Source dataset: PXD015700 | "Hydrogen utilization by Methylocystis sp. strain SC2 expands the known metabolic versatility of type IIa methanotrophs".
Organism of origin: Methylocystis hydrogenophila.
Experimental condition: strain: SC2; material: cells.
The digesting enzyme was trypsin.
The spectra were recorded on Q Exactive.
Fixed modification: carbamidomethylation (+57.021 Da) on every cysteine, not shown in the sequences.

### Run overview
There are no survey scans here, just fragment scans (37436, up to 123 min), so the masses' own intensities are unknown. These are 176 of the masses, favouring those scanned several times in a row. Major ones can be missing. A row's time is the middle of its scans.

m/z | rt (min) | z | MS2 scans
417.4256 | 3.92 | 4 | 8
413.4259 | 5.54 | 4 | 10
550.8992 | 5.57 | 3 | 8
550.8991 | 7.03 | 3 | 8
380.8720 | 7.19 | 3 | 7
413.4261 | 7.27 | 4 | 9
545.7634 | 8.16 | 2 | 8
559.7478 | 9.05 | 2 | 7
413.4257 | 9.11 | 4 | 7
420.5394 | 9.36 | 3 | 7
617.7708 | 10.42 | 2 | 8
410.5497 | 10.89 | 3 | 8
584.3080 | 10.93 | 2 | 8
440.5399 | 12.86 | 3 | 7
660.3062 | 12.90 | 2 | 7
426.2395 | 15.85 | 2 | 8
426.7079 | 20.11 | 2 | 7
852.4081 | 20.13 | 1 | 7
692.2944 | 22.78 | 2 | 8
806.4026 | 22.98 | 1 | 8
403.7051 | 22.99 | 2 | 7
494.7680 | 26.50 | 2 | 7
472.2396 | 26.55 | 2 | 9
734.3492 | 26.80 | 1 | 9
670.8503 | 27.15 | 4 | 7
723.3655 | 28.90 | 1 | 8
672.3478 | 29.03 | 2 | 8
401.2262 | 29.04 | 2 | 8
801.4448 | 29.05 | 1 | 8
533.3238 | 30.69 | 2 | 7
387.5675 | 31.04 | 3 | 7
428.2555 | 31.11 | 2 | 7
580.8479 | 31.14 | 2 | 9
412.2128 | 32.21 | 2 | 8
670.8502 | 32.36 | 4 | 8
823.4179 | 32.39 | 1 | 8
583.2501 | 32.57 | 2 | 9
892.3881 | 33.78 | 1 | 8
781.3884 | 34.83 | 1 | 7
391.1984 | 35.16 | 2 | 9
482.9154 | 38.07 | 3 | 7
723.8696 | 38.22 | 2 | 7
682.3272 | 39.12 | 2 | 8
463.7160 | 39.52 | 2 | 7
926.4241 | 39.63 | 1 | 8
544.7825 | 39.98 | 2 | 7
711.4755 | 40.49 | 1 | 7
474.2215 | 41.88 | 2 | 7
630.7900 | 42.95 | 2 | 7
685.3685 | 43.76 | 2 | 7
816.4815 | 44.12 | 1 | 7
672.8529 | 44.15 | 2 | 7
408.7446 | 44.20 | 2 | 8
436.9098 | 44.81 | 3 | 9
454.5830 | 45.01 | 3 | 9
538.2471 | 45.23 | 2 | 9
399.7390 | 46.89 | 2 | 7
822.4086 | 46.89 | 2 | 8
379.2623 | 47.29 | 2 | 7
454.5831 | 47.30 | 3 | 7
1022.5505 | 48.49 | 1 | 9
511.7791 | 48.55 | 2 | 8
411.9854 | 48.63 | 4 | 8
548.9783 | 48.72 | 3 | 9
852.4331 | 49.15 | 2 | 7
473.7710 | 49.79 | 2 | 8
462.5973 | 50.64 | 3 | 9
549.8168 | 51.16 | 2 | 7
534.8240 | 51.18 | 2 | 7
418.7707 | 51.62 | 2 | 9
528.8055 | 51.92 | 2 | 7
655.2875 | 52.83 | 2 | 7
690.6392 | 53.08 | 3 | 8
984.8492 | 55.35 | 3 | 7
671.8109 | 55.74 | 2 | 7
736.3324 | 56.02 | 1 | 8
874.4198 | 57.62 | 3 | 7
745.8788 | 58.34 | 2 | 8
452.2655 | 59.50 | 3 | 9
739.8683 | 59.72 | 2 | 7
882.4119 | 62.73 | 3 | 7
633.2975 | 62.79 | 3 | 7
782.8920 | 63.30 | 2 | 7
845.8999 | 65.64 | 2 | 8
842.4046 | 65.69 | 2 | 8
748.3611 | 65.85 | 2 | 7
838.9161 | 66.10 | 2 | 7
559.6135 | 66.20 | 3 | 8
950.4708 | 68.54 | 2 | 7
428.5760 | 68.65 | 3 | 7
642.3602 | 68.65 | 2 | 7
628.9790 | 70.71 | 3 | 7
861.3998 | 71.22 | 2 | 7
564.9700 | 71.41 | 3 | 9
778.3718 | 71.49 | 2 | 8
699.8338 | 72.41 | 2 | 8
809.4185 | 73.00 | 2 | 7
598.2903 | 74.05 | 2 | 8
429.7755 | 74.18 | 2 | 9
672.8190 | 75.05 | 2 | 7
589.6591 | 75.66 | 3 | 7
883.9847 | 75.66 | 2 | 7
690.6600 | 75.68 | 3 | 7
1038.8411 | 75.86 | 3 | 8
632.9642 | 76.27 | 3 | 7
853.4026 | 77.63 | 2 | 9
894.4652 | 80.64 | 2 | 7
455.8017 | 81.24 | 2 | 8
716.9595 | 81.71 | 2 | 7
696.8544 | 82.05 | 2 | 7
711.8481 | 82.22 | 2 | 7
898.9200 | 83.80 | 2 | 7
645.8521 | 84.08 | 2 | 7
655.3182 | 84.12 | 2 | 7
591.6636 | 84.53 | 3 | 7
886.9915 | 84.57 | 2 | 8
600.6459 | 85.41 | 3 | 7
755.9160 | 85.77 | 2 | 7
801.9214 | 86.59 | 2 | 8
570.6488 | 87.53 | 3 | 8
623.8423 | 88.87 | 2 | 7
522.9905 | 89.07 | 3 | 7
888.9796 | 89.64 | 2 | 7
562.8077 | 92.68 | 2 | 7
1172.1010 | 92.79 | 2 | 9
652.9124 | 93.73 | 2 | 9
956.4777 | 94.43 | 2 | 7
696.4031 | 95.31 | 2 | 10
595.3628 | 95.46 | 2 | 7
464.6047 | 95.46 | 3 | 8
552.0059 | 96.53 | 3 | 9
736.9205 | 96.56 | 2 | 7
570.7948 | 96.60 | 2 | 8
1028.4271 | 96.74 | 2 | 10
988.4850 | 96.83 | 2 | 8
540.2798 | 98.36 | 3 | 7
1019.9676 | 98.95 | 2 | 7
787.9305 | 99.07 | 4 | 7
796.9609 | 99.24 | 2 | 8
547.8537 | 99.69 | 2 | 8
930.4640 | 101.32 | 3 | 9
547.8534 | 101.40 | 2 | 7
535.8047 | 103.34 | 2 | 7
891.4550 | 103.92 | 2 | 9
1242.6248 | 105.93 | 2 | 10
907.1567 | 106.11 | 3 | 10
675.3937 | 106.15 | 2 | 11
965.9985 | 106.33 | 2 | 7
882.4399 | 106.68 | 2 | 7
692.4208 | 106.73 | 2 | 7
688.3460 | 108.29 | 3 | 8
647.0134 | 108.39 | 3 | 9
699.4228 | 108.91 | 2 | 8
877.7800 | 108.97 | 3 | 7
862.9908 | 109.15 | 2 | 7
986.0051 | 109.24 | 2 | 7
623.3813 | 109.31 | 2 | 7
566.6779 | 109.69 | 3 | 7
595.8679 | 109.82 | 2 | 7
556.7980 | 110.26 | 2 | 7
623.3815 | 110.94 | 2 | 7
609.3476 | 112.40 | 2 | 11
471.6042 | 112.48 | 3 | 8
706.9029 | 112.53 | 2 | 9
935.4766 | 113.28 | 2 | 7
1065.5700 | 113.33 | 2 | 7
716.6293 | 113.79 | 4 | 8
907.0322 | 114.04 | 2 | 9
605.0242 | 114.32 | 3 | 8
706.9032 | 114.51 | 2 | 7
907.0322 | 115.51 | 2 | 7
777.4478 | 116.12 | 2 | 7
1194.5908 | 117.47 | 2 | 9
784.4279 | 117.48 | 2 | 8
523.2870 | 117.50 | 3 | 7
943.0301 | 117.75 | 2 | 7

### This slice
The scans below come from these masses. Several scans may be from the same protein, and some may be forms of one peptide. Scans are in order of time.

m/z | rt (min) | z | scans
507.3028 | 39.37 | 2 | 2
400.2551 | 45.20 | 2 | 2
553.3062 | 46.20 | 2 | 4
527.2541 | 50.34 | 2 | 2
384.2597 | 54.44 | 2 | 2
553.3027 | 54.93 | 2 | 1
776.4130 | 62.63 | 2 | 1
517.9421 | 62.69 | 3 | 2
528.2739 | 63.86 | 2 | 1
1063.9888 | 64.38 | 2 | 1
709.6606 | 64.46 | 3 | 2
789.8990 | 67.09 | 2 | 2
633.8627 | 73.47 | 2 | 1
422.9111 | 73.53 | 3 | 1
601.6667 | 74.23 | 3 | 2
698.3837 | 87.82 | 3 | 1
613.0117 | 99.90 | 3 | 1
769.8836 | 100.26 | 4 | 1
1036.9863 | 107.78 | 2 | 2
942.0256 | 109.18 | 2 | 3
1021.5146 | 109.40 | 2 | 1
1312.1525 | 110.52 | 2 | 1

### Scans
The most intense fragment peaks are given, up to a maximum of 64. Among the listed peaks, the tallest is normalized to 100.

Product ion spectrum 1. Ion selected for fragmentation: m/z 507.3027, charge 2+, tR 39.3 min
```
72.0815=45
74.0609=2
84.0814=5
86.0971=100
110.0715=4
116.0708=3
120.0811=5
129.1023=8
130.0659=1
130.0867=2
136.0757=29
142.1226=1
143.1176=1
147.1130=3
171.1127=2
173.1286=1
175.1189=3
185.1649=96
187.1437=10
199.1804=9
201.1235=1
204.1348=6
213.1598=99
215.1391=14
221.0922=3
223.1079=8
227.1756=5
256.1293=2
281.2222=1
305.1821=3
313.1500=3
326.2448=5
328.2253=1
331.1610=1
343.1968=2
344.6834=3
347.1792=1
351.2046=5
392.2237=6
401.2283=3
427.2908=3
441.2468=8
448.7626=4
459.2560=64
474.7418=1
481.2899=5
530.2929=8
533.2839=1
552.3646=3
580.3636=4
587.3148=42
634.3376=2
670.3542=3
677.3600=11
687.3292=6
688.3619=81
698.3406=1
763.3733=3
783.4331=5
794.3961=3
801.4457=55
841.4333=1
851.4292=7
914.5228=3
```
Likeliest peptide: VLITGAPGTGK (prob. 99%)
Protein: Sigma-54-dependent Fis family transcriptional regulator (F7D13_00665, A0ABX6ED90, Methylocystis rosea)
Fragment annotation:
72.0815 immonium V
74.0609 immonium T
84.0814 immonium K-NH3
86.0971 immonium L/I
129.1023 y(1)-H2O
130.0867 y(1)-NH3
147.1130 y(1)
185.1649 a(2)
187.1437 internal IT-CO
199.1804 internal LI-CO
204.1348 y(2)
213.1598 b(2)
215.1391 internal IT
227.1756 internal LI
256.1293 internal PGT
305.1821 y(3)
313.1500 internal PGTG
326.2448 b(3)
328.2253 internal LIT
343.1968 internal ITGA
344.6834 y(8)++
392.2237 y(9)-H2O++
401.2283 y(9)++
427.2908 b(4)
441.2468 y(5)-H2O
448.7626 y(10)-H2O++
459.2560 y(5)
530.2929 y(6)
587.3148 y(7)
670.3542 y(8)-H2O
688.3619 y(8)
783.4331 y(9)-H2O
801.4457 y(9)
914.5228 y(10)

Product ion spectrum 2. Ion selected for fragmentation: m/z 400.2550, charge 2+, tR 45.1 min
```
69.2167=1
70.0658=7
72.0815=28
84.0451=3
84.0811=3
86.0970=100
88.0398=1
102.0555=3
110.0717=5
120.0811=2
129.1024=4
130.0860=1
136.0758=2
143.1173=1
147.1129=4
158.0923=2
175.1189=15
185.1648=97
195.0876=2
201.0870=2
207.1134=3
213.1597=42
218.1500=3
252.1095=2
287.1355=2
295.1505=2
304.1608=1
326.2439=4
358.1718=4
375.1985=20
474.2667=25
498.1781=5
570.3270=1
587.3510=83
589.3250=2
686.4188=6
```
Likeliest peptide: LVLVAER (prob. 99%)
Protein: Sigma-54-dependent Fis family transcriptional regulator (F7D13_00665, A0ABX6ED90, Methylocystis rosea)
Fragment annotation:
72.0815 immonium V
84.0451 immonium E-H2O
86.0970 immonium L/I
102.0555 immonium E
158.0923 y(1)-NH3
175.1189 y(1)
185.1648 a(2)
201.0870 internal AE
213.1597 b(2)
287.1355 y(2)-NH3
304.1608 y(2)
326.2439 b(3)
358.1718 y(3)-NH3
375.1985 y(3)
474.2667 y(4)
570.3270 y(5)-NH3
587.3510 y(5)
686.4188 y(6)

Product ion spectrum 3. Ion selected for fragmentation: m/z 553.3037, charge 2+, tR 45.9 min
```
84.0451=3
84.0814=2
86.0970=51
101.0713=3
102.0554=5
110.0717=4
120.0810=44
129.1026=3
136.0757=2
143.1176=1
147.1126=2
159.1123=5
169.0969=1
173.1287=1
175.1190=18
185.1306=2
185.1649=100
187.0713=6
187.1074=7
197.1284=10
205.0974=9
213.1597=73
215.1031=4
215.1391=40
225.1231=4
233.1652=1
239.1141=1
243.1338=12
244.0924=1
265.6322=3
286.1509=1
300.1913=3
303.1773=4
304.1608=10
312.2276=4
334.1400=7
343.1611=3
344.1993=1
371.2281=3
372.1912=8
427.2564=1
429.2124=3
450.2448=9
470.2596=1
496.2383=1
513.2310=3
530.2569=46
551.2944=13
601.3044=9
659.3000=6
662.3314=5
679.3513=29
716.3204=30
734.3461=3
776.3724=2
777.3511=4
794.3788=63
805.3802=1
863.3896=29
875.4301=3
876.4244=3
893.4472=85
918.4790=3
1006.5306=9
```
Likeliest peptide: VLVDQTFQR (prob. 99%)
Protein: Sigma-54-dependent Fis family transcriptional regulator (F7D13_00665, A0ABX6ED90, Methylocystis rosea)
Fragment annotation:
84.0451 immonium Q-NH3
86.0970 immonium L/I
101.0713 immonium Q
120.0810 immonium F
175.1190 y(1)
185.1649 a(2)
187.1074 internal VD-CO
213.1597 b(2)
215.1031 internal VD
244.0924 internal DQ
286.1509 y(2)-NH3
303.1773 y(2)
312.2276 b(3)
343.1611 internal VDQ
427.2564 b(4)
450.2448 y(3)
551.2944 y(4)
662.3314 y(5)-NH3
679.3513 y(5)
776.3724 y(6)-H2O
777.3511 y(6)-NH3
794.3788 y(6)
875.4301 y(7)-H2O
876.4244 y(7)-NH3
893.4472 y(7)
1006.5306 y(8)

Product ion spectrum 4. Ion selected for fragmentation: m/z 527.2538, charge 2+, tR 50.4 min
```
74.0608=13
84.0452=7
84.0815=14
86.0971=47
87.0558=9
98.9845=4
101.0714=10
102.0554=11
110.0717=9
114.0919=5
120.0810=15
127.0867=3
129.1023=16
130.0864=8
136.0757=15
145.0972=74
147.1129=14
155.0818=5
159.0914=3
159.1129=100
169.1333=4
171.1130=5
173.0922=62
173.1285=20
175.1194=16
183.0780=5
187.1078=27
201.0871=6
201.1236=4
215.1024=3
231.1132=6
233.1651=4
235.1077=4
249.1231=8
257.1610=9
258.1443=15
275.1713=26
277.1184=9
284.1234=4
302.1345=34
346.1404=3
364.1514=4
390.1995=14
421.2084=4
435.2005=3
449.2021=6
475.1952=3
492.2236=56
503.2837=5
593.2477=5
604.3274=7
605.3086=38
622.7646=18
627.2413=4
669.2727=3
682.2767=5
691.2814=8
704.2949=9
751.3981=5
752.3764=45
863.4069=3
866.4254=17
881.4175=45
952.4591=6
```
Likeliest peptide: TAEFIGMER (prob. 99%)
Protein: Sigma-54-dependent Fis family transcriptional regulator (F7D13_00665, A0ABX6ED90, Methylocystis rosea)
Fragment annotation:
74.0608 a(1)
84.0452 immonium E-H2O
86.0971 immonium L/I
102.0554 immonium E
120.0810 immonium F
145.0972 a(2)
155.0818 b(2)-H2O
171.1130 internal IG
173.0922 b(2)
175.1194 y(1)
183.0780 internal AE-H2O
201.0871 internal AE
249.1231 internal EF-CO
277.1184 internal EF
284.1234 b(3)-H2O
302.1345 b(3)
421.2084 a(4)
435.2005 y(3)
449.2021 b(4)
475.1952 y(4)-NH3
492.2236 y(4)
605.3086 y(5)
752.3764 y(6)
863.4069 y(7)-H2O
881.4175 y(7)
952.4591 y(8)
Looks chimeric with: SVDFTLDQK, charge 2, m/z 526.77; its peaks: y(1) 147.1129, b(2) 187.1078, y(2) 275.1713, y(3) 390.1995, y(4) 503.2837, y(5) 604.3274, y(6) 751.3981, y(7) 866.4254

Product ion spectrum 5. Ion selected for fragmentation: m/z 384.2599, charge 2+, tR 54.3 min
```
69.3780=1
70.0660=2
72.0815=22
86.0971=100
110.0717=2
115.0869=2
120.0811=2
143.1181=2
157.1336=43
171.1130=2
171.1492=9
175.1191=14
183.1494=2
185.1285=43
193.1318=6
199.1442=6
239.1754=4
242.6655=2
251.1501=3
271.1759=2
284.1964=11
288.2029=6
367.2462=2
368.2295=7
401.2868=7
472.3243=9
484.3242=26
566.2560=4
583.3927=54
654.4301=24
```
Likeliest peptide: LAVVPIR (prob. 98%)
Protein: Sigma-54-dependent Fis family transcriptional regulator (F7D13_00665, A0ABX6ED90, Methylocystis rosea)
Fragment annotation:
70.0660 immonium P
72.0815 immonium V
86.0971 immonium L/I
143.1181 internal AV-CO
157.1336 a(2)
171.1130 internal AV
171.1492 internal VV-CO
175.1191 y(1)
185.1285 b(2)
199.1442 internal VV
242.6655 y(4)++
271.1759 y(2)-NH3
284.1964 b(3)
288.2029 y(2)
367.2462 y(3)-H2O
368.2295 y(3)-NH3
484.3242 y(4)
583.3927 y(5)
654.4301 y(6)

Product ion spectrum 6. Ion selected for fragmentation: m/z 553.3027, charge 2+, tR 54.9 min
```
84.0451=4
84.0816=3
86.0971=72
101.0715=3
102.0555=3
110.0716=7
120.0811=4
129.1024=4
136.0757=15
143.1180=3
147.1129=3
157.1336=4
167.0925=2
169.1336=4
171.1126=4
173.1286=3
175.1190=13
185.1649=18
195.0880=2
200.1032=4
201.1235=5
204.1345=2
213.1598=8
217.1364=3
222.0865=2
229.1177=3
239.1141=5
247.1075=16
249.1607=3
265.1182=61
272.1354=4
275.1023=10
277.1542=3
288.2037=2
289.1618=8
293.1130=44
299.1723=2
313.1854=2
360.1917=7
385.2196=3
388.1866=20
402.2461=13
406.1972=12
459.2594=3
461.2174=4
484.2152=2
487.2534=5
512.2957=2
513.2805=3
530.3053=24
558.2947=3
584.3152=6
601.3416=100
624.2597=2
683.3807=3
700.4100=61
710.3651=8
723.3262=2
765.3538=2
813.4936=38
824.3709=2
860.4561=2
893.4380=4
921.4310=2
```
Likeliest peptide: EYLVAQLNR (prob. 99%)
Protein: Sigma-54-dependent Fis family transcriptional regulator (F7D13_00665, A0ABX6ED90, Methylocystis rosea)
Fragment annotation:
84.0451 immonium E-H2O
86.0971 immonium L/I
101.0715 immonium Q
102.0555 a(1)
136.0757 immonium Y
143.1180 internal VA-CO
171.1126 internal VA
175.1190 y(1)
185.1649 internal LV-CO
200.1032 internal AQ
213.1598 internal LV
249.1607 internal YL-CO
265.1182 a(2)
272.1354 y(2)-NH3
275.1023 b(2)-H2O
277.1542 internal YL
289.1618 y(2)
293.1130 b(2)
299.1723 internal VAQ
313.1854 internal AQL
385.2196 y(3)-NH3
388.1866 b(3)-H2O
402.2461 y(3)
406.1972 b(3)
487.2534 b(4)-H2O
512.2957 y(4)-H2O
513.2805 y(4)-NH3
530.3053 y(4)
558.2947 b(5)-H2O
584.3152 y(5)-NH3
601.3416 y(5)
683.3807 y(6)-NH3
700.4100 y(6)
813.4936 y(7)

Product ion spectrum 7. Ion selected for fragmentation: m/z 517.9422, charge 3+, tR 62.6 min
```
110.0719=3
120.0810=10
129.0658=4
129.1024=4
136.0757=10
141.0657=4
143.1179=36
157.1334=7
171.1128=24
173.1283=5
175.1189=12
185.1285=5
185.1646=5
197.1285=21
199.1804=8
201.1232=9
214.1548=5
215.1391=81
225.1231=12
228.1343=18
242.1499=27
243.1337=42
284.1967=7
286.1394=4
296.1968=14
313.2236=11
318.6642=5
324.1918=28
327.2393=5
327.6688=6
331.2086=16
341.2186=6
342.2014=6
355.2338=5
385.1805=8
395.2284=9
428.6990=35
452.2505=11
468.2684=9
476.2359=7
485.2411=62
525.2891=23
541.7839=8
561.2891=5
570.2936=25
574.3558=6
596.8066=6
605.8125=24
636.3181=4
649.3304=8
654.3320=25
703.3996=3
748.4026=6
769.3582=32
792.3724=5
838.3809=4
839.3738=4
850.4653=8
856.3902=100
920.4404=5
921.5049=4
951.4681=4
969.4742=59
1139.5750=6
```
Likeliest peptide: ELVAGILSDEGHGVR (prob. 99%)
Protein: Sigma-54-dependent Fis family transcriptional regulator (F7D13_00665, A0ABX6ED90, Methylocystis rosea)
Fragment annotation:
110.0719 immonium H
129.0658 internal AG
143.1179 internal VA-CO
171.1128 internal VA
173.1283 internal LS-CO
175.1189 y(1)
201.1232 internal LS
215.1391 a(2)
225.1231 b(2)-H2O
228.1343 internal VAG
242.1499 internal AGI
243.1337 b(2)
284.1967 internal LVA
318.6642 y(6)-H2O++
324.1918 b(3)-H2O
327.6688 y(6)++
331.2086 y(3)
341.2186 internal LVAG
342.2014 b(3)
355.2338 internal AGIL
385.1805 y(7)++
395.2284 b(4)-H2O
428.6990 y(8)++
452.2505 b(5)-H2O
468.2684 y(4)
476.2359 y(9)-H2O++
485.2411 y(9)++
525.2891 y(5)
541.7839 y(10)++
561.2891 y(11)-H2O++
570.2936 y(11)++
596.8066 y(12)-H2O++
605.8125 y(12)++
636.3181 y(6)-H2O
654.3320 y(6)
769.3582 y(7)
838.3809 y(8)-H2O
856.3902 y(8)
951.4681 y(9)-H2O
969.4742 y(9)
1139.5750 y(11)

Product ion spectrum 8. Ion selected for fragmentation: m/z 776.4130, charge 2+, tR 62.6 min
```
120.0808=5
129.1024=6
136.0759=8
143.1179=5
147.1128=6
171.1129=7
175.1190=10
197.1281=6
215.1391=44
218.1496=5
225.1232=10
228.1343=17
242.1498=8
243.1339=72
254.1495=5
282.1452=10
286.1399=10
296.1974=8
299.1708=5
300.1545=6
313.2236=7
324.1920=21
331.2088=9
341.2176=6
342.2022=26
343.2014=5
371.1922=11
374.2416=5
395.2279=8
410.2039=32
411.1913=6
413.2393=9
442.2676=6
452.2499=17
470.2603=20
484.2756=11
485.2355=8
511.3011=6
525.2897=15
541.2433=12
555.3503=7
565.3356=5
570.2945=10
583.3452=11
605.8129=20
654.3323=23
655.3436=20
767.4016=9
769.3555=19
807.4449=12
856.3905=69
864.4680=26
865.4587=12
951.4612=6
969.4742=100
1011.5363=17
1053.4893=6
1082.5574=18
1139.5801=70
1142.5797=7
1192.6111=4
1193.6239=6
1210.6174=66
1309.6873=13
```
Same neutral mass as scan 7, at another charge and at about the same time. Shared peaks include that scan's y(5), y(6), y(7), y(8), y(9), y(11), y(11)++ and y(12)++.
Likeliest peptide: ELVAGILSDEGHGVR (prob. 90%)
Protein: Sigma-54-dependent Fis family transcriptional regulator (F7D13_00665, A0ABX6ED90, Methylocystis rosea)
Fragment annotation:
143.1179 internal VA-CO
171.1129 internal VA
175.1190 y(1)
215.1391 a(2)
225.1232 b(2)-H2O
228.1343 internal VAG
242.1498 internal AGI
243.1339 b(2)
324.1920 b(3)-H2O
331.2088 y(3)
341.2176 internal LVAG
342.2022 b(3)
395.2279 b(4)-H2O
413.2393 b(4)
442.2676 a(5)
452.2499 b(5)-H2O
470.2603 b(5)
525.2897 y(5)
555.3503 a(6)
565.3356 b(6)-H2O
570.2945 y(11)++
583.3452 b(6)
605.8129 y(12)++
654.3323 y(6)
655.3436 y(13)++
767.4016 precursor-H2O++
769.3555 y(7)
856.3905 y(8)
951.4612 y(9)-H2O
969.4742 y(9)
1082.5574 y(10)
1139.5801 y(11)
1192.6111 y(12)-H2O
1193.6239 y(12)-H2O isotope
1210.6174 y(12)
1309.6873 y(13)

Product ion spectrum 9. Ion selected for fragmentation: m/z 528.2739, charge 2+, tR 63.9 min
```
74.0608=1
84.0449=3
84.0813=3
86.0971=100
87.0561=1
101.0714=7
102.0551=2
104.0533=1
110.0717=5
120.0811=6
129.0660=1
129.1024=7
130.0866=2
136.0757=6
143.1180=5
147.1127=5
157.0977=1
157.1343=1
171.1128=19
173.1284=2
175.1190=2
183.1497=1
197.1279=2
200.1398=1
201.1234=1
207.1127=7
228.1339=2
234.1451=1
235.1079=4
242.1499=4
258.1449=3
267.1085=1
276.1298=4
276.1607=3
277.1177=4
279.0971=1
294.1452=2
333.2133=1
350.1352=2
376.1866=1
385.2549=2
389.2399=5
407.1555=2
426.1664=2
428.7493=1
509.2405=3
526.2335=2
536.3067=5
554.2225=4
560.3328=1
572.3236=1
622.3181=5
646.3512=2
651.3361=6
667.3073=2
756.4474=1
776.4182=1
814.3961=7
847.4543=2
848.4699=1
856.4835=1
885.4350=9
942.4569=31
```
Likeliest peptide: IGAYDFIEK (prob. 99%)
Protein: Sigma-54-dependent Fis family transcriptional regulator (F7D13_00665, A0ABX6ED90, Methylocystis rosea)
Fragment annotation:
84.0449 immonium E-H2O
84.0813 immonium K-NH3
86.0971 immonium L/I
101.0714 internal GA-CO
102.0551 immonium E
120.0811 immonium F
129.0660 internal GA
129.1024 y(1)-H2O
130.0866 y(1)-NH3
136.0757 immonium Y
143.1180 a(2)
147.1127 y(1)
171.1128 b(2)
207.1127 internal AY-CO
235.1079 internal AY
242.1499 b(3)
258.1449 y(2)-H2O
279.0971 internal YD
350.1352 internal AYD
376.1866 internal DFI
389.2399 y(3)
407.1555 internal GAYD
426.1664 internal YDF
536.3067 y(4)
651.3361 y(5)
667.3073 b(6)
814.3961 y(6)
885.4350 y(7)
942.4569 y(8)

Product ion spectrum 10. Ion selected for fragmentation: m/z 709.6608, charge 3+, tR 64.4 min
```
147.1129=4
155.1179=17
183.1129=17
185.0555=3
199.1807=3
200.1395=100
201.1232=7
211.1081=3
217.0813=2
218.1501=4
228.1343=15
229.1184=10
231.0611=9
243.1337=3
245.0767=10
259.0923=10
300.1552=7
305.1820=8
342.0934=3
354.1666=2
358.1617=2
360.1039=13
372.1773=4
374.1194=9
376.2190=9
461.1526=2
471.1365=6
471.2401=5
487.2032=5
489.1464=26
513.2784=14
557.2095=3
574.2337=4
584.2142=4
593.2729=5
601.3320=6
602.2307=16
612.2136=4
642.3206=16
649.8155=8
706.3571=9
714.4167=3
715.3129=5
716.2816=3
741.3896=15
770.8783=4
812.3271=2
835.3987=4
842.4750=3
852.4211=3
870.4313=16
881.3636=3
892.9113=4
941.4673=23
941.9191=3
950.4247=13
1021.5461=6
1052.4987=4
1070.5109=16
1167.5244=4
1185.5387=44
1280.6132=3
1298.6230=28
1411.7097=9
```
Likeliest peptide: none found

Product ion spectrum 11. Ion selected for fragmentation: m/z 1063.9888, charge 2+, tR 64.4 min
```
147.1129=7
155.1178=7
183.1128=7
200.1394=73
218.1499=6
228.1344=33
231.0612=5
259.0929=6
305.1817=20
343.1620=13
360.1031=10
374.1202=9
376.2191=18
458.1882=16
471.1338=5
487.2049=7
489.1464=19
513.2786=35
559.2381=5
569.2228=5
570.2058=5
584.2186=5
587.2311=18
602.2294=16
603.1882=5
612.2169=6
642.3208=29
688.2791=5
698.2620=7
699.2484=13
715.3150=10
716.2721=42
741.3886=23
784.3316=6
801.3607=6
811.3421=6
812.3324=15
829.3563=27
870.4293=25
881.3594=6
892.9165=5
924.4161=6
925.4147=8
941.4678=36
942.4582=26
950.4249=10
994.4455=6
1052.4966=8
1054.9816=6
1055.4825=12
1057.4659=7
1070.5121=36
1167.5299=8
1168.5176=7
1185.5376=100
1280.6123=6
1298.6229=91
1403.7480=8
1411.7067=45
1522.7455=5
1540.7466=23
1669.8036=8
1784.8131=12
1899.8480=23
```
Likeliest peptide: not identified

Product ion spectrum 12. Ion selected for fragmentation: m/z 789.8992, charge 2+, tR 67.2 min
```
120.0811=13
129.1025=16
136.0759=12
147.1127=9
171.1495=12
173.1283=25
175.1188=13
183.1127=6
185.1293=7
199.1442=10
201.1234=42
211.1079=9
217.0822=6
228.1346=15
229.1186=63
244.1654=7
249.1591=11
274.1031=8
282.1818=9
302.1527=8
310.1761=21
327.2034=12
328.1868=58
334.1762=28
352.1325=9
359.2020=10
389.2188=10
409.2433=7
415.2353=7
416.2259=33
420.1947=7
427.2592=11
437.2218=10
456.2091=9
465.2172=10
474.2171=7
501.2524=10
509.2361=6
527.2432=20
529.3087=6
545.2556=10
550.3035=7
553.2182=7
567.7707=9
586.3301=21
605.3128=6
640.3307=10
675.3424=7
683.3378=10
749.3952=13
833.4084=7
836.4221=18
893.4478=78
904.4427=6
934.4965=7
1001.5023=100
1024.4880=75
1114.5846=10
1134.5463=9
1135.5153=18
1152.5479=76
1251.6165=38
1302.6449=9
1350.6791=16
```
Likeliest peptide: EVVVQMGSYGIGPSR (prob. 99%)
Protein: Proline--tRNA ligase (proS, A0ABX6EES4, Methylocystis rosea)
Fragment annotation:
136.0759 immonium Y
171.1495 internal VV-CO
175.1188 y(1)
199.1442 internal VV
201.1234 a(2)
211.1079 b(2)-H2O
228.1346 internal VQ
229.1186 b(2)
310.1761 b(3)-H2O
327.2034 internal VVQ
328.1868 b(3)
334.1762 internal YGI
359.2020 y(3)
409.2433 b(4)-H2O
416.2259 y(4)
427.2592 b(4)
529.3087 y(5)
567.7707 y(11)-H2O++
586.3301 y(6)
749.3952 y(7)
836.4221 y(8)
893.4478 y(9)
1024.4880 y(10)
1134.5463 y(11)-H2O
1135.5153 y(11)-NH3
1152.5479 y(11)
1251.6165 y(12)
1350.6791 y(13)

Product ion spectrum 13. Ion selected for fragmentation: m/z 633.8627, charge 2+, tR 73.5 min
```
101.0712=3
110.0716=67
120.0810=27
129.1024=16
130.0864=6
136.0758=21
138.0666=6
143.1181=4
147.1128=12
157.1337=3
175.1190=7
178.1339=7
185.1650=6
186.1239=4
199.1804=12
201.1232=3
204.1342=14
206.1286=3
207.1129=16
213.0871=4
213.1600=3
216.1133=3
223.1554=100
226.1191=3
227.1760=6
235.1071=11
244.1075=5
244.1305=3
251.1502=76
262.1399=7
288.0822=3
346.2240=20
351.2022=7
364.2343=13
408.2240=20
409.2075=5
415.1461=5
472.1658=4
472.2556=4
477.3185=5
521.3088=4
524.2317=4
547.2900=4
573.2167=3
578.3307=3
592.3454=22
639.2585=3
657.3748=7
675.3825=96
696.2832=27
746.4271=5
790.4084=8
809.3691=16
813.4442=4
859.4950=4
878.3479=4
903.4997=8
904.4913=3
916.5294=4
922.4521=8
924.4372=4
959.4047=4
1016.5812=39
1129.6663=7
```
Likeliest peptide: HILLDPGIGFGK (prob. 99%)
Protein: Dihydropteroate synthase (folP, A0ABX6EG24, Methylocystis rosea)
Fragment annotation:
110.0716 immonium H
120.0810 immonium F
129.1024 y(1)-H2O
130.0864 y(1)-NH3
147.1128 y(1)
186.1239 y(2)-H2O
199.1804 internal IL-CO
204.1342 y(2)
213.0871 internal DP
223.1554 a(2)
227.1760 internal IL
251.1502 b(2)
346.2240 b(3)-H2O
351.2022 y(3)
364.2343 b(3)
408.2240 y(4)
472.2556 internal PGIGF
477.3185 b(4)
521.3088 y(5)
578.3307 y(6)
592.3454 b(5)
675.3825 y(7)
746.4271 b(7)
790.4084 y(8)
903.4997 y(9)
916.5294 b(9)
1016.5812 y(10)
1129.6663 y(11)

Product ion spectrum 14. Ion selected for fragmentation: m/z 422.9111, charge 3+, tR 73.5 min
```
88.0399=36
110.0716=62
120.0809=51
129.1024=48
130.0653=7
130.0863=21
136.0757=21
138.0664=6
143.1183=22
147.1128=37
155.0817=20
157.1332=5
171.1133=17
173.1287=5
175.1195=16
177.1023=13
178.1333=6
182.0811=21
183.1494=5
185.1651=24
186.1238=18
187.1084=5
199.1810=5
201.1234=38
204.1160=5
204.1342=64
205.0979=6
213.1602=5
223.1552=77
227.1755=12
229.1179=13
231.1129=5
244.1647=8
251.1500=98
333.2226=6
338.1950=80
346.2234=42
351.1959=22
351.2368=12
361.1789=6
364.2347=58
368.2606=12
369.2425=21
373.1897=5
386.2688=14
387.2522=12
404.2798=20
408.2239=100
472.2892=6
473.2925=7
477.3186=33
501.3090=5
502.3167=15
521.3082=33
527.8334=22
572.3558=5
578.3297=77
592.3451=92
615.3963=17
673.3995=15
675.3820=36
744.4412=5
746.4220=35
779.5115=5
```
Same neutral mass as scan 13, at another charge and at about the same time. The peaks in common include scan 13's b(5), b(7), y(1), y(2), y(4), y(5), y(6) and y(7).
Likeliest peptide: HILLDPGIGFGK (prob. 99%)
Protein: Dihydropteroate synthase (folP, A0ABX6EG24, Methylocystis rosea)
Fragment annotation:
88.0399 immonium D
110.0716 immonium H
120.0809 immonium F
129.1024 y(1)-H2O
130.0863 y(1)-NH3
143.1183 internal GI-CO
147.1128 y(1)
155.0817 internal PG
171.1133 internal GI
177.1023 internal GF-CO
186.1238 y(2)-H2O
187.1084 y(2)-NH3
199.1810 internal IL-CO
201.1234 internal LD-CO
204.1342 y(2)
205.0979 internal GF
223.1552 a(2)
227.1755 internal IL
229.1179 internal LD
251.1500 b(2)
338.1950 y(7)++
346.2234 b(3)-H2O
364.2347 b(3)
408.2239 y(4)
477.3186 b(4)
521.3082 y(5)
578.3297 y(6)
592.3451 b(5)
675.3820 y(7)
746.4220 b(7)

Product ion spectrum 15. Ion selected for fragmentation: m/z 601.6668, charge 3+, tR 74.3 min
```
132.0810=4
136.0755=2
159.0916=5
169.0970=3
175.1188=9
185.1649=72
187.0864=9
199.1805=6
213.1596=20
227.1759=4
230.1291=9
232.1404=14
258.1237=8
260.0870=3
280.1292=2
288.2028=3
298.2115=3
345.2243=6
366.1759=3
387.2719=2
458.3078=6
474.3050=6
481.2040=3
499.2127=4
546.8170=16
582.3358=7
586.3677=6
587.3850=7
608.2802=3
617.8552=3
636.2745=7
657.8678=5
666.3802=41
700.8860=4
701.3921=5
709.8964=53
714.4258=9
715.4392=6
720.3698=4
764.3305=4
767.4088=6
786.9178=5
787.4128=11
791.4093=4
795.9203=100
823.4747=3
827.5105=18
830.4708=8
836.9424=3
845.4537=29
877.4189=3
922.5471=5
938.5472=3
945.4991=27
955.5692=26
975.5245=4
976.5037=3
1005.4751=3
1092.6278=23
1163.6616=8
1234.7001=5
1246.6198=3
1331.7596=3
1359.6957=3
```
Likeliest peptide: IVGDSPAAHQLQQLIGR (prob. 99%)
Protein: Sigma-54-dependent Fis family transcriptional regulator (F7D13_00665, A0ABX6ED90, Methylocystis rosea)
Fragment annotation:
169.0970 internal PA
175.1188 y(1)
185.1649 a(2)
199.1805 internal LI-CO
213.1596 b(2)
227.1759 internal LI
232.1404 y(2)
260.0870 internal GDS
345.2243 y(3)
458.3078 y(4)
546.8170 y(9)++
582.3358 y(10)++
586.3677 y(5)
617.8552 y(11)++
657.8678 y(12)-NH3++
666.3802 y(12)++
700.8860 y(13)-H2O++
701.3921 y(13)-H2O++ isotope
709.8964 y(13)++
714.4258 y(6)
767.4088 y(14)++
786.9178 y(15)-H2O++
787.4128 y(15)-NH3++
795.9203 y(15)++
827.5105 y(7)
836.9424 y(16)-NH3++
845.4537 y(16)++
938.5472 y(8)-NH3
955.5692 y(8)
1092.6278 y(9)
1163.6616 y(10)
1234.7001 y(11)
1331.7596 y(12)

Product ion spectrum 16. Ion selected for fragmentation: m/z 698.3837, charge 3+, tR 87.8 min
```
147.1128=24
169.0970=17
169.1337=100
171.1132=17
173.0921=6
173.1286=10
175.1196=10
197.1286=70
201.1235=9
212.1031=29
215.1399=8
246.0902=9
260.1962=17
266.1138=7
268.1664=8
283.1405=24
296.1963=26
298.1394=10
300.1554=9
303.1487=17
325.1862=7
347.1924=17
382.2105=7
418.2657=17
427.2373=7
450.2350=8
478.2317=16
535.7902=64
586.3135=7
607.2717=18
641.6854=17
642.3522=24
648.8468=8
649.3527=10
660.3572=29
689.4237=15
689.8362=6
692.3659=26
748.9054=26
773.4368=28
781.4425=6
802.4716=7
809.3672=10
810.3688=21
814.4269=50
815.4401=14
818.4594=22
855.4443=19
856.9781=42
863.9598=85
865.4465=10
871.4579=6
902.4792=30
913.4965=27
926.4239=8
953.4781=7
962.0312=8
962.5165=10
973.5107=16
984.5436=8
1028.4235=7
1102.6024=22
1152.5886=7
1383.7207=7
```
Likeliest peptide: GLPVVMISGHGNIETAVSAIK (prob. 99%)
Protein: Sigma-54-dependent Fis family transcriptional regulator (F7D13_00665, A0ABX6ED90, Methylocystis rosea)
Fragment annotation:
147.1128 y(1)
171.1132 b(2)
201.1235 y(4)-NH3++
260.1962 y(2)
268.1664 b(3)
296.1963 internal PVV
418.2657 y(4)
427.2373 internal PVVM
641.6854 y(19)+++
648.8468 y(13)++
649.3527 y(13)++ isotope
689.4237 y(7)
692.3659 y(14)++
748.9054 y(15)++
814.4269 y(16)++
818.4594 y(8)
855.4443 y(17)-NH3++
863.9598 y(17)++
913.4965 y(18)++
962.0312 y(19)++
1102.6024 y(11)
1383.7207 y(14)

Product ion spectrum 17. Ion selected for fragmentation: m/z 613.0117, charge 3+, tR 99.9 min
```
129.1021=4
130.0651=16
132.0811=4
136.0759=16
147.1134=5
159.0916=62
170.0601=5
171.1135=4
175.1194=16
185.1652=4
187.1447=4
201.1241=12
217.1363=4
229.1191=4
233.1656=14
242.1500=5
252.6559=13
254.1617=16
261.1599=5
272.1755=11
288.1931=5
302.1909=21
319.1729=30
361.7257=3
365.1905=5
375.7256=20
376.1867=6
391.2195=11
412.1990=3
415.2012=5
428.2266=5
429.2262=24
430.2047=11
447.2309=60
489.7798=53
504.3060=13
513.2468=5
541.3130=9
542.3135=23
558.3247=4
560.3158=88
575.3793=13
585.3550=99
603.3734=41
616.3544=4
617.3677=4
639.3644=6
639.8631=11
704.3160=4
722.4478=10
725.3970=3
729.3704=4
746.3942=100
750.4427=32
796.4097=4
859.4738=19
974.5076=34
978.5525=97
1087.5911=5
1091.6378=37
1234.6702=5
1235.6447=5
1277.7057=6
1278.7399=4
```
Likeliest peptide: RPHLVFLDIWLQGSR (prob. 99%)
Protein: Sigma-54-dependent Fis family transcriptional regulator (F7D13_00665, A0ABX6ED90, Methylocystis rosea)
Fragment annotation:
159.0916 immonium W
175.1194 y(1)
201.1241 internal LD-CO
229.1191 internal LD
233.1656 internal FL-CO
242.1500 internal LQ
252.6559 b(4)++
254.1617 b(2)
261.1599 internal FL
302.1909 b(5)++
319.1729 y(3)
365.1905 y(6)-NH3++
375.7256 b(6)++
376.1867 internal FLD
391.2195 b(3)
415.2012 internal DIW
428.2266 internal WLQ
430.2047 y(4)-NH3
447.2309 y(4)
489.7798 b(8)++
504.3060 b(4)
541.3130 internal IWLQ
560.3158 y(5)
575.3793 a(5)
603.3734 b(5)
639.3644 b(10)++
722.4478 a(6)
729.3704 y(6)-NH3
746.3942 y(6)
750.4427 b(6)
859.4738 y(7)
974.5076 y(8)
978.5525 b(8)
1087.5911 y(9)
1091.6378 b(9)
1234.6702 y(10)
1277.7057 b(10)

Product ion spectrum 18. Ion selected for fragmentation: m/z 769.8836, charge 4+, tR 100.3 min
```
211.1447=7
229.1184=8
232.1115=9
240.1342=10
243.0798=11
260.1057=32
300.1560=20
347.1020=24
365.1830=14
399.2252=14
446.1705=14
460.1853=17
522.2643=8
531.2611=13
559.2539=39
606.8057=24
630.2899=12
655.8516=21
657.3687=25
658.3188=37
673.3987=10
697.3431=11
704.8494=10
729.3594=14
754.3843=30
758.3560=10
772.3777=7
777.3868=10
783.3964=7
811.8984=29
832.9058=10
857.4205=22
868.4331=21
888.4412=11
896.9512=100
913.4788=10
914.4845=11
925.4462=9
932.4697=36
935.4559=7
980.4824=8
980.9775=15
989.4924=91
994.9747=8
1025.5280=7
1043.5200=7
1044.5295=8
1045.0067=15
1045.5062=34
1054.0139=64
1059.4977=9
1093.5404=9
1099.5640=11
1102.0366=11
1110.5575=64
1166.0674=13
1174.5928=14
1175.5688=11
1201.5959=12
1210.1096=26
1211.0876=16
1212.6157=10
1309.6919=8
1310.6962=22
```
Likeliest peptide: VCADLVAQLENAGLDVLHDDRDERPGAK (prob. 99%)
Protein: Proline--tRNA ligase (proS, A0ABX6EES4, Methylocystis rosea)
Fragment annotation:
229.1184 internal DL
232.1115 a(2)
260.1057 b(2)
300.1560 internal ADL
347.1020 internal CAD
399.2252 internal ADLV
446.1705 b(4)
460.1853 internal CADL
522.2643 y(9)++
531.2611 a(5)
559.2539 b(5)
657.3687 y(6)
658.3188 b(6)
704.8494 y(12)++
729.3594 b(7)
754.3843 y(13)++
783.3964 y(21)+++
811.8984 y(14)++
857.4205 b(8)
868.4331 y(15)++
888.4412 y(16)-NH3++
896.9512 y(16)++
932.4697 y(17)++
980.4824 y(18)-H2O++
980.9775 y(18)-NH3++
989.4924 y(18)++
1043.5200 y(9)
1044.5295 y(9) isotope
1045.0067 y(19)-H2O++
1045.5062 y(19)-NH3++
1054.0139 y(19)++
1102.0366 y(20)-NH3++
1110.5575 y(20)++
1166.0674 y(21)-NH3++
1174.5928 y(21)++
1210.1096 y(22)++

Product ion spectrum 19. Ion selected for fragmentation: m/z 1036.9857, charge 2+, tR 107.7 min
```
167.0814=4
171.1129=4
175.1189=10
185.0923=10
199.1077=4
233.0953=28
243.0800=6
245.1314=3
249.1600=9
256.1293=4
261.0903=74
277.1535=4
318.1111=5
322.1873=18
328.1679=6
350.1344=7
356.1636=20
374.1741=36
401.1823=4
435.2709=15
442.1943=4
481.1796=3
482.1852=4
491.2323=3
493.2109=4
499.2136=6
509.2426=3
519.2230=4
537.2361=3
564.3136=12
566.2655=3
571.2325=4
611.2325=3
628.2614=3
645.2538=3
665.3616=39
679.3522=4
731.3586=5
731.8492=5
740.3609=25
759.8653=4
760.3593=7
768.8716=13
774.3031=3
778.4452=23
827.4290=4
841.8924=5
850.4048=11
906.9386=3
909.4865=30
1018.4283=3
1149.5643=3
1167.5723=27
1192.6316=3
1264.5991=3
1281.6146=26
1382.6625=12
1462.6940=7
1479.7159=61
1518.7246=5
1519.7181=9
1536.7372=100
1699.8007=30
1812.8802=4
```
Likeliest peptide: EMLYGPTNEEMITEIFR (prob. 99%)
Protein: Proline--tRNA ligase (proS, A0ABX6EES4, Methylocystis rosea)
Fragment annotation:
171.1129 internal PT-CO
175.1189 y(1)
199.1077 internal PT
233.0953 a(2)
243.0800 b(2)-H2O
245.1314 internal ML
249.1600 internal LY-CO
256.1293 internal GPT
261.0903 b(2)
277.1535 internal LY
322.1873 y(2)
356.1636 b(3)-H2O
374.1741 b(3)
435.2709 y(3)
442.1943 internal PTNE
509.2426 a(4)
519.2230 b(4)-H2O
537.2361 b(4)
564.3136 y(4)
571.2325 internal PTNEE
665.3616 y(5)
731.3586 y(12)-H2O++
731.8492 y(12)-NH3++
740.3609 y(12)++
759.8653 y(13)-H2O++
760.3593 y(13)-NH3++
768.8716 y(13)++
778.4452 y(6)
841.8924 y(14)-NH3++
850.4048 y(14)++
906.9386 y(15)++
909.4865 y(7)
1149.5643 y(9)-H2O
1167.5723 y(9)
1264.5991 y(10)-NH3
1281.6146 y(10)
1382.6625 y(11)
1462.6940 y(12)-NH3
1479.7159 y(12)
1518.7246 y(13)-H2O
1519.7181 y(13)-NH3
1536.7372 y(13)
1699.8007 y(14)
1812.8802 y(15)

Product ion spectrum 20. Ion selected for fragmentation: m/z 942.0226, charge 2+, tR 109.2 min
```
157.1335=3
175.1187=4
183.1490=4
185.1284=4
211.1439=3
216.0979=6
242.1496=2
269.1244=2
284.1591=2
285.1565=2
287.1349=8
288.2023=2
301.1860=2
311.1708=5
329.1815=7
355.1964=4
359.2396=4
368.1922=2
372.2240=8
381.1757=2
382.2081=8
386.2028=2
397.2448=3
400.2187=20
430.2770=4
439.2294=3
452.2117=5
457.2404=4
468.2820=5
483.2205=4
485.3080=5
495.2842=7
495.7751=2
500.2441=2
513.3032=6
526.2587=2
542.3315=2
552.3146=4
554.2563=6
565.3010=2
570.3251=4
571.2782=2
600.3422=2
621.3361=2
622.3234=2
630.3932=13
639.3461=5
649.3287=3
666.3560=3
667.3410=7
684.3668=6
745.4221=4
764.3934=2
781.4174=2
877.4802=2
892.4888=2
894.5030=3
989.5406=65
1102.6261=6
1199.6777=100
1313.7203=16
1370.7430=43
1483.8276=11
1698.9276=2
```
Likeliest peptide: none found

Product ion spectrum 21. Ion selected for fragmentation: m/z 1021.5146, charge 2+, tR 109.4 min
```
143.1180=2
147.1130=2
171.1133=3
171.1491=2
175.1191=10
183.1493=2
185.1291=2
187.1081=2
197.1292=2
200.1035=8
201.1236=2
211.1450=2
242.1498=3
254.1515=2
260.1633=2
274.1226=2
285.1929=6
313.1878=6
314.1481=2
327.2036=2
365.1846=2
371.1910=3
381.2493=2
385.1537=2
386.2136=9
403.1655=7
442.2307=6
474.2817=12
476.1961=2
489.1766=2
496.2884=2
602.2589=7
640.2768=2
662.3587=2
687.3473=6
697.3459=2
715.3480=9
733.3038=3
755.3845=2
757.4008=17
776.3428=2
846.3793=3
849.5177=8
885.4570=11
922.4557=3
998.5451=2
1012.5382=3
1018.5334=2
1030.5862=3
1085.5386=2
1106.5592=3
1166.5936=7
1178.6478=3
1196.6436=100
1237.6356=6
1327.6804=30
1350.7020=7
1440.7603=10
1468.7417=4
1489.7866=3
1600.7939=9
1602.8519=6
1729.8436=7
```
Likeliest peptide: AGAIECLMPTIQPADLWR (prob. 99%)
Protein: a variant or close relative of Proline--tRNA ligase (proS, A0ABX6EES4, Methylocystis rosea)
Fragment annotation:
175.1191 y(1)
185.1291 internal AI
200.1035 b(3)
242.1498 internal IQ
274.1226 internal CL
285.1929 a(4)
313.1878 b(4)
371.1910 internal GAIE
385.1537 internal IEC-H2O
403.1655 internal IEC
442.2307 b(5)
474.2817 y(3)
602.2589 b(6)
687.3473 a(7)
715.3480 b(7)
757.4008 y(6)
846.3793 b(8)
885.4570 y(7)
998.5451 y(8)
1178.6478 y(10)-H2O
1196.6436 y(10)
1327.6804 y(11)
1440.7603 y(12)
1600.7939 y(13)
1729.8436 y(14)

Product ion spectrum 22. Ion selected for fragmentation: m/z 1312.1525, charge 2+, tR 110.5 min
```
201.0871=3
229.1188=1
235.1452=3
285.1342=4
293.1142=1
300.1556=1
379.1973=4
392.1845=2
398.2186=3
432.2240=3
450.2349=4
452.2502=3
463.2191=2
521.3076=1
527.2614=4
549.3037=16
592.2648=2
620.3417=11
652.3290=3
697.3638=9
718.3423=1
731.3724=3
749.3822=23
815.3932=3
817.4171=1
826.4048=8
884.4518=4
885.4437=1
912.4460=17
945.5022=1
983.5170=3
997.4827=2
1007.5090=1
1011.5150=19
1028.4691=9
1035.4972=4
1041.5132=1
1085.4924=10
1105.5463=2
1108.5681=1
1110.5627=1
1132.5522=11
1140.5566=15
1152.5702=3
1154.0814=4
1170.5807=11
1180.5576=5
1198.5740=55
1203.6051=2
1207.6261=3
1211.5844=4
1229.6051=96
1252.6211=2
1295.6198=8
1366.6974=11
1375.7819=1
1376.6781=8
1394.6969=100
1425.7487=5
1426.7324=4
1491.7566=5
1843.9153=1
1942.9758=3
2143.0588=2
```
Likeliest peptide: FHIEGLESDGLPVPPPSAVAEYVEA (prob. 99%)
Protein: Type II toxin-antitoxin system HicB family antitoxin (EHO51_01020, A0A3G8M2T3, Methylocystis rosea)
Fragment annotation:
201.0871 y(2)-H2O
229.1188 internal VE
285.1342 b(2)
293.1142 internal EY
300.1556 y(3)-H2O
379.1973 internal PPPS
392.1845 internal EYV
398.2186 b(3)
450.2349 internal PPPSA
452.2502 internal PPSAV
463.2191 y(4)-H2O
527.2614 b(4)
549.3037 internal PPPSAV
592.2648 y(5)-H2O
697.3638 b(6)
826.4048 b(7)
1007.5090 b(20)++
1028.4691 b(9)
1035.4972 y(10)
1085.4924 b(10)
1132.5522 y(11)
1170.5807 a(11)
1180.5576 b(11)-H2O
1198.5740 b(11)
1211.5844 y(12)-H2O
1229.6051 y(12)
1295.6198 b(12)
1366.6974 a(13)
1376.6781 b(13)-H2O
1394.6969 b(13)
1425.7487 y(14)
1491.7566 b(14)
1843.9153 b(18)
1942.9758 b(19)
2143.0588 b(21)

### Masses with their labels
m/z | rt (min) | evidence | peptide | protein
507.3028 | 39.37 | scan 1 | VLITGAPGTGK | Sigma-54-dependent Fis family transcriptional regulator (A0ABX6ED90)
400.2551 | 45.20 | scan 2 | LVLVAER | Sigma-54-dependent Fis family transcriptional regulator (A0ABX6ED90)
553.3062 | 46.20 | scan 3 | VLVDQTFQR | Sigma-54-dependent Fis family transcriptional regulator (A0ABX6ED90)
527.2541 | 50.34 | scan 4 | TAEFIGMER | Sigma-54-dependent Fis family transcriptional regulator (A0ABX6ED90)
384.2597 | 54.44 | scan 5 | LAVVPIR | Sigma-54-dependent Fis family transcriptional regulator (A0ABX6ED90)
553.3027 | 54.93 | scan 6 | EYLVAQLNR | Sigma-54-dependent Fis family transcriptional regulator (A0ABX6ED90)
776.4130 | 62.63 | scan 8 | ELVAGILSDEGHGVR | Sigma-54-dependent Fis family transcriptional regulator (A0ABX6ED90)
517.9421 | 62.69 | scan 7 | ELVAGILSDEGHGVR | Sigma-54-dependent Fis family transcriptional regulator (A0ABX6ED90)
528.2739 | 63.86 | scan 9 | IGAYDFIEK | Sigma-54-dependent Fis family transcriptional regulator (A0ABX6ED90)
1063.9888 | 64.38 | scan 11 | no label | -
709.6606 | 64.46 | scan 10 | no label | -
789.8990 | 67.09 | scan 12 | EVVVQMGSYGIGPSR | proS
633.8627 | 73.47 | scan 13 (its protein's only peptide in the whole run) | HILLDPGIGFGK | folP (rests on one peptide)
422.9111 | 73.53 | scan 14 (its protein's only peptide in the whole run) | HILLDPGIGFGK | folP (rests on one peptide)
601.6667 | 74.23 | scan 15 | IVGDSPAAHQLQQLIGR | Sigma-54-dependent Fis family transcriptional regulator (A0ABX6ED90)
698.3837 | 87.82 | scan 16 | GLPVVMISGHGNIETAVSAIK | Sigma-54-dependent Fis family transcriptional regulator (A0ABX6ED90)
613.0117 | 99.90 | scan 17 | RPHLVFLDIWLQGSR | Sigma-54-dependent Fis family transcriptional regulator (A0ABX6ED90)
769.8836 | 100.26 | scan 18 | VCADLVAQLENAGLDVLHDDRDERPGAK | proS
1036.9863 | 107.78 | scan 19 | EMLYGPTNEEMITEIFR | proS
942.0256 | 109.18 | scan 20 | no label | -
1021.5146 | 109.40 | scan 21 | AGAIECLMPTIQPADLWR | a variant or close relative of proS
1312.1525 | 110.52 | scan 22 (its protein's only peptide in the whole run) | FHIEGLESDGLPVPPPSAVAEYVEA | Type II toxin-antitoxin system HicB family antitoxin (A0A3G8M2T3) (rests on one peptide)

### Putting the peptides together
- Scans 1, 2, 3, 4, 5, 6, 7, 8, 9, 15, 16 and 17: 11 peptides of Sigma-54-dependent Fis family transcriptional regulator (F7D13_00665, A0ABX6ED90, Methylocystis rosea). These scans cover residues 16-30, 46-60, 76-105, 112-118, 142-158, 166-176, 253-261, 299-305, 417-425 and 433-441 of its 455 residues.
- Scans 12, 18, 19 and 21: 4 peptides of Proline--tRNA ligase (proS, A0ABX6EES4, Methylocystis rosea) or of its close relatives.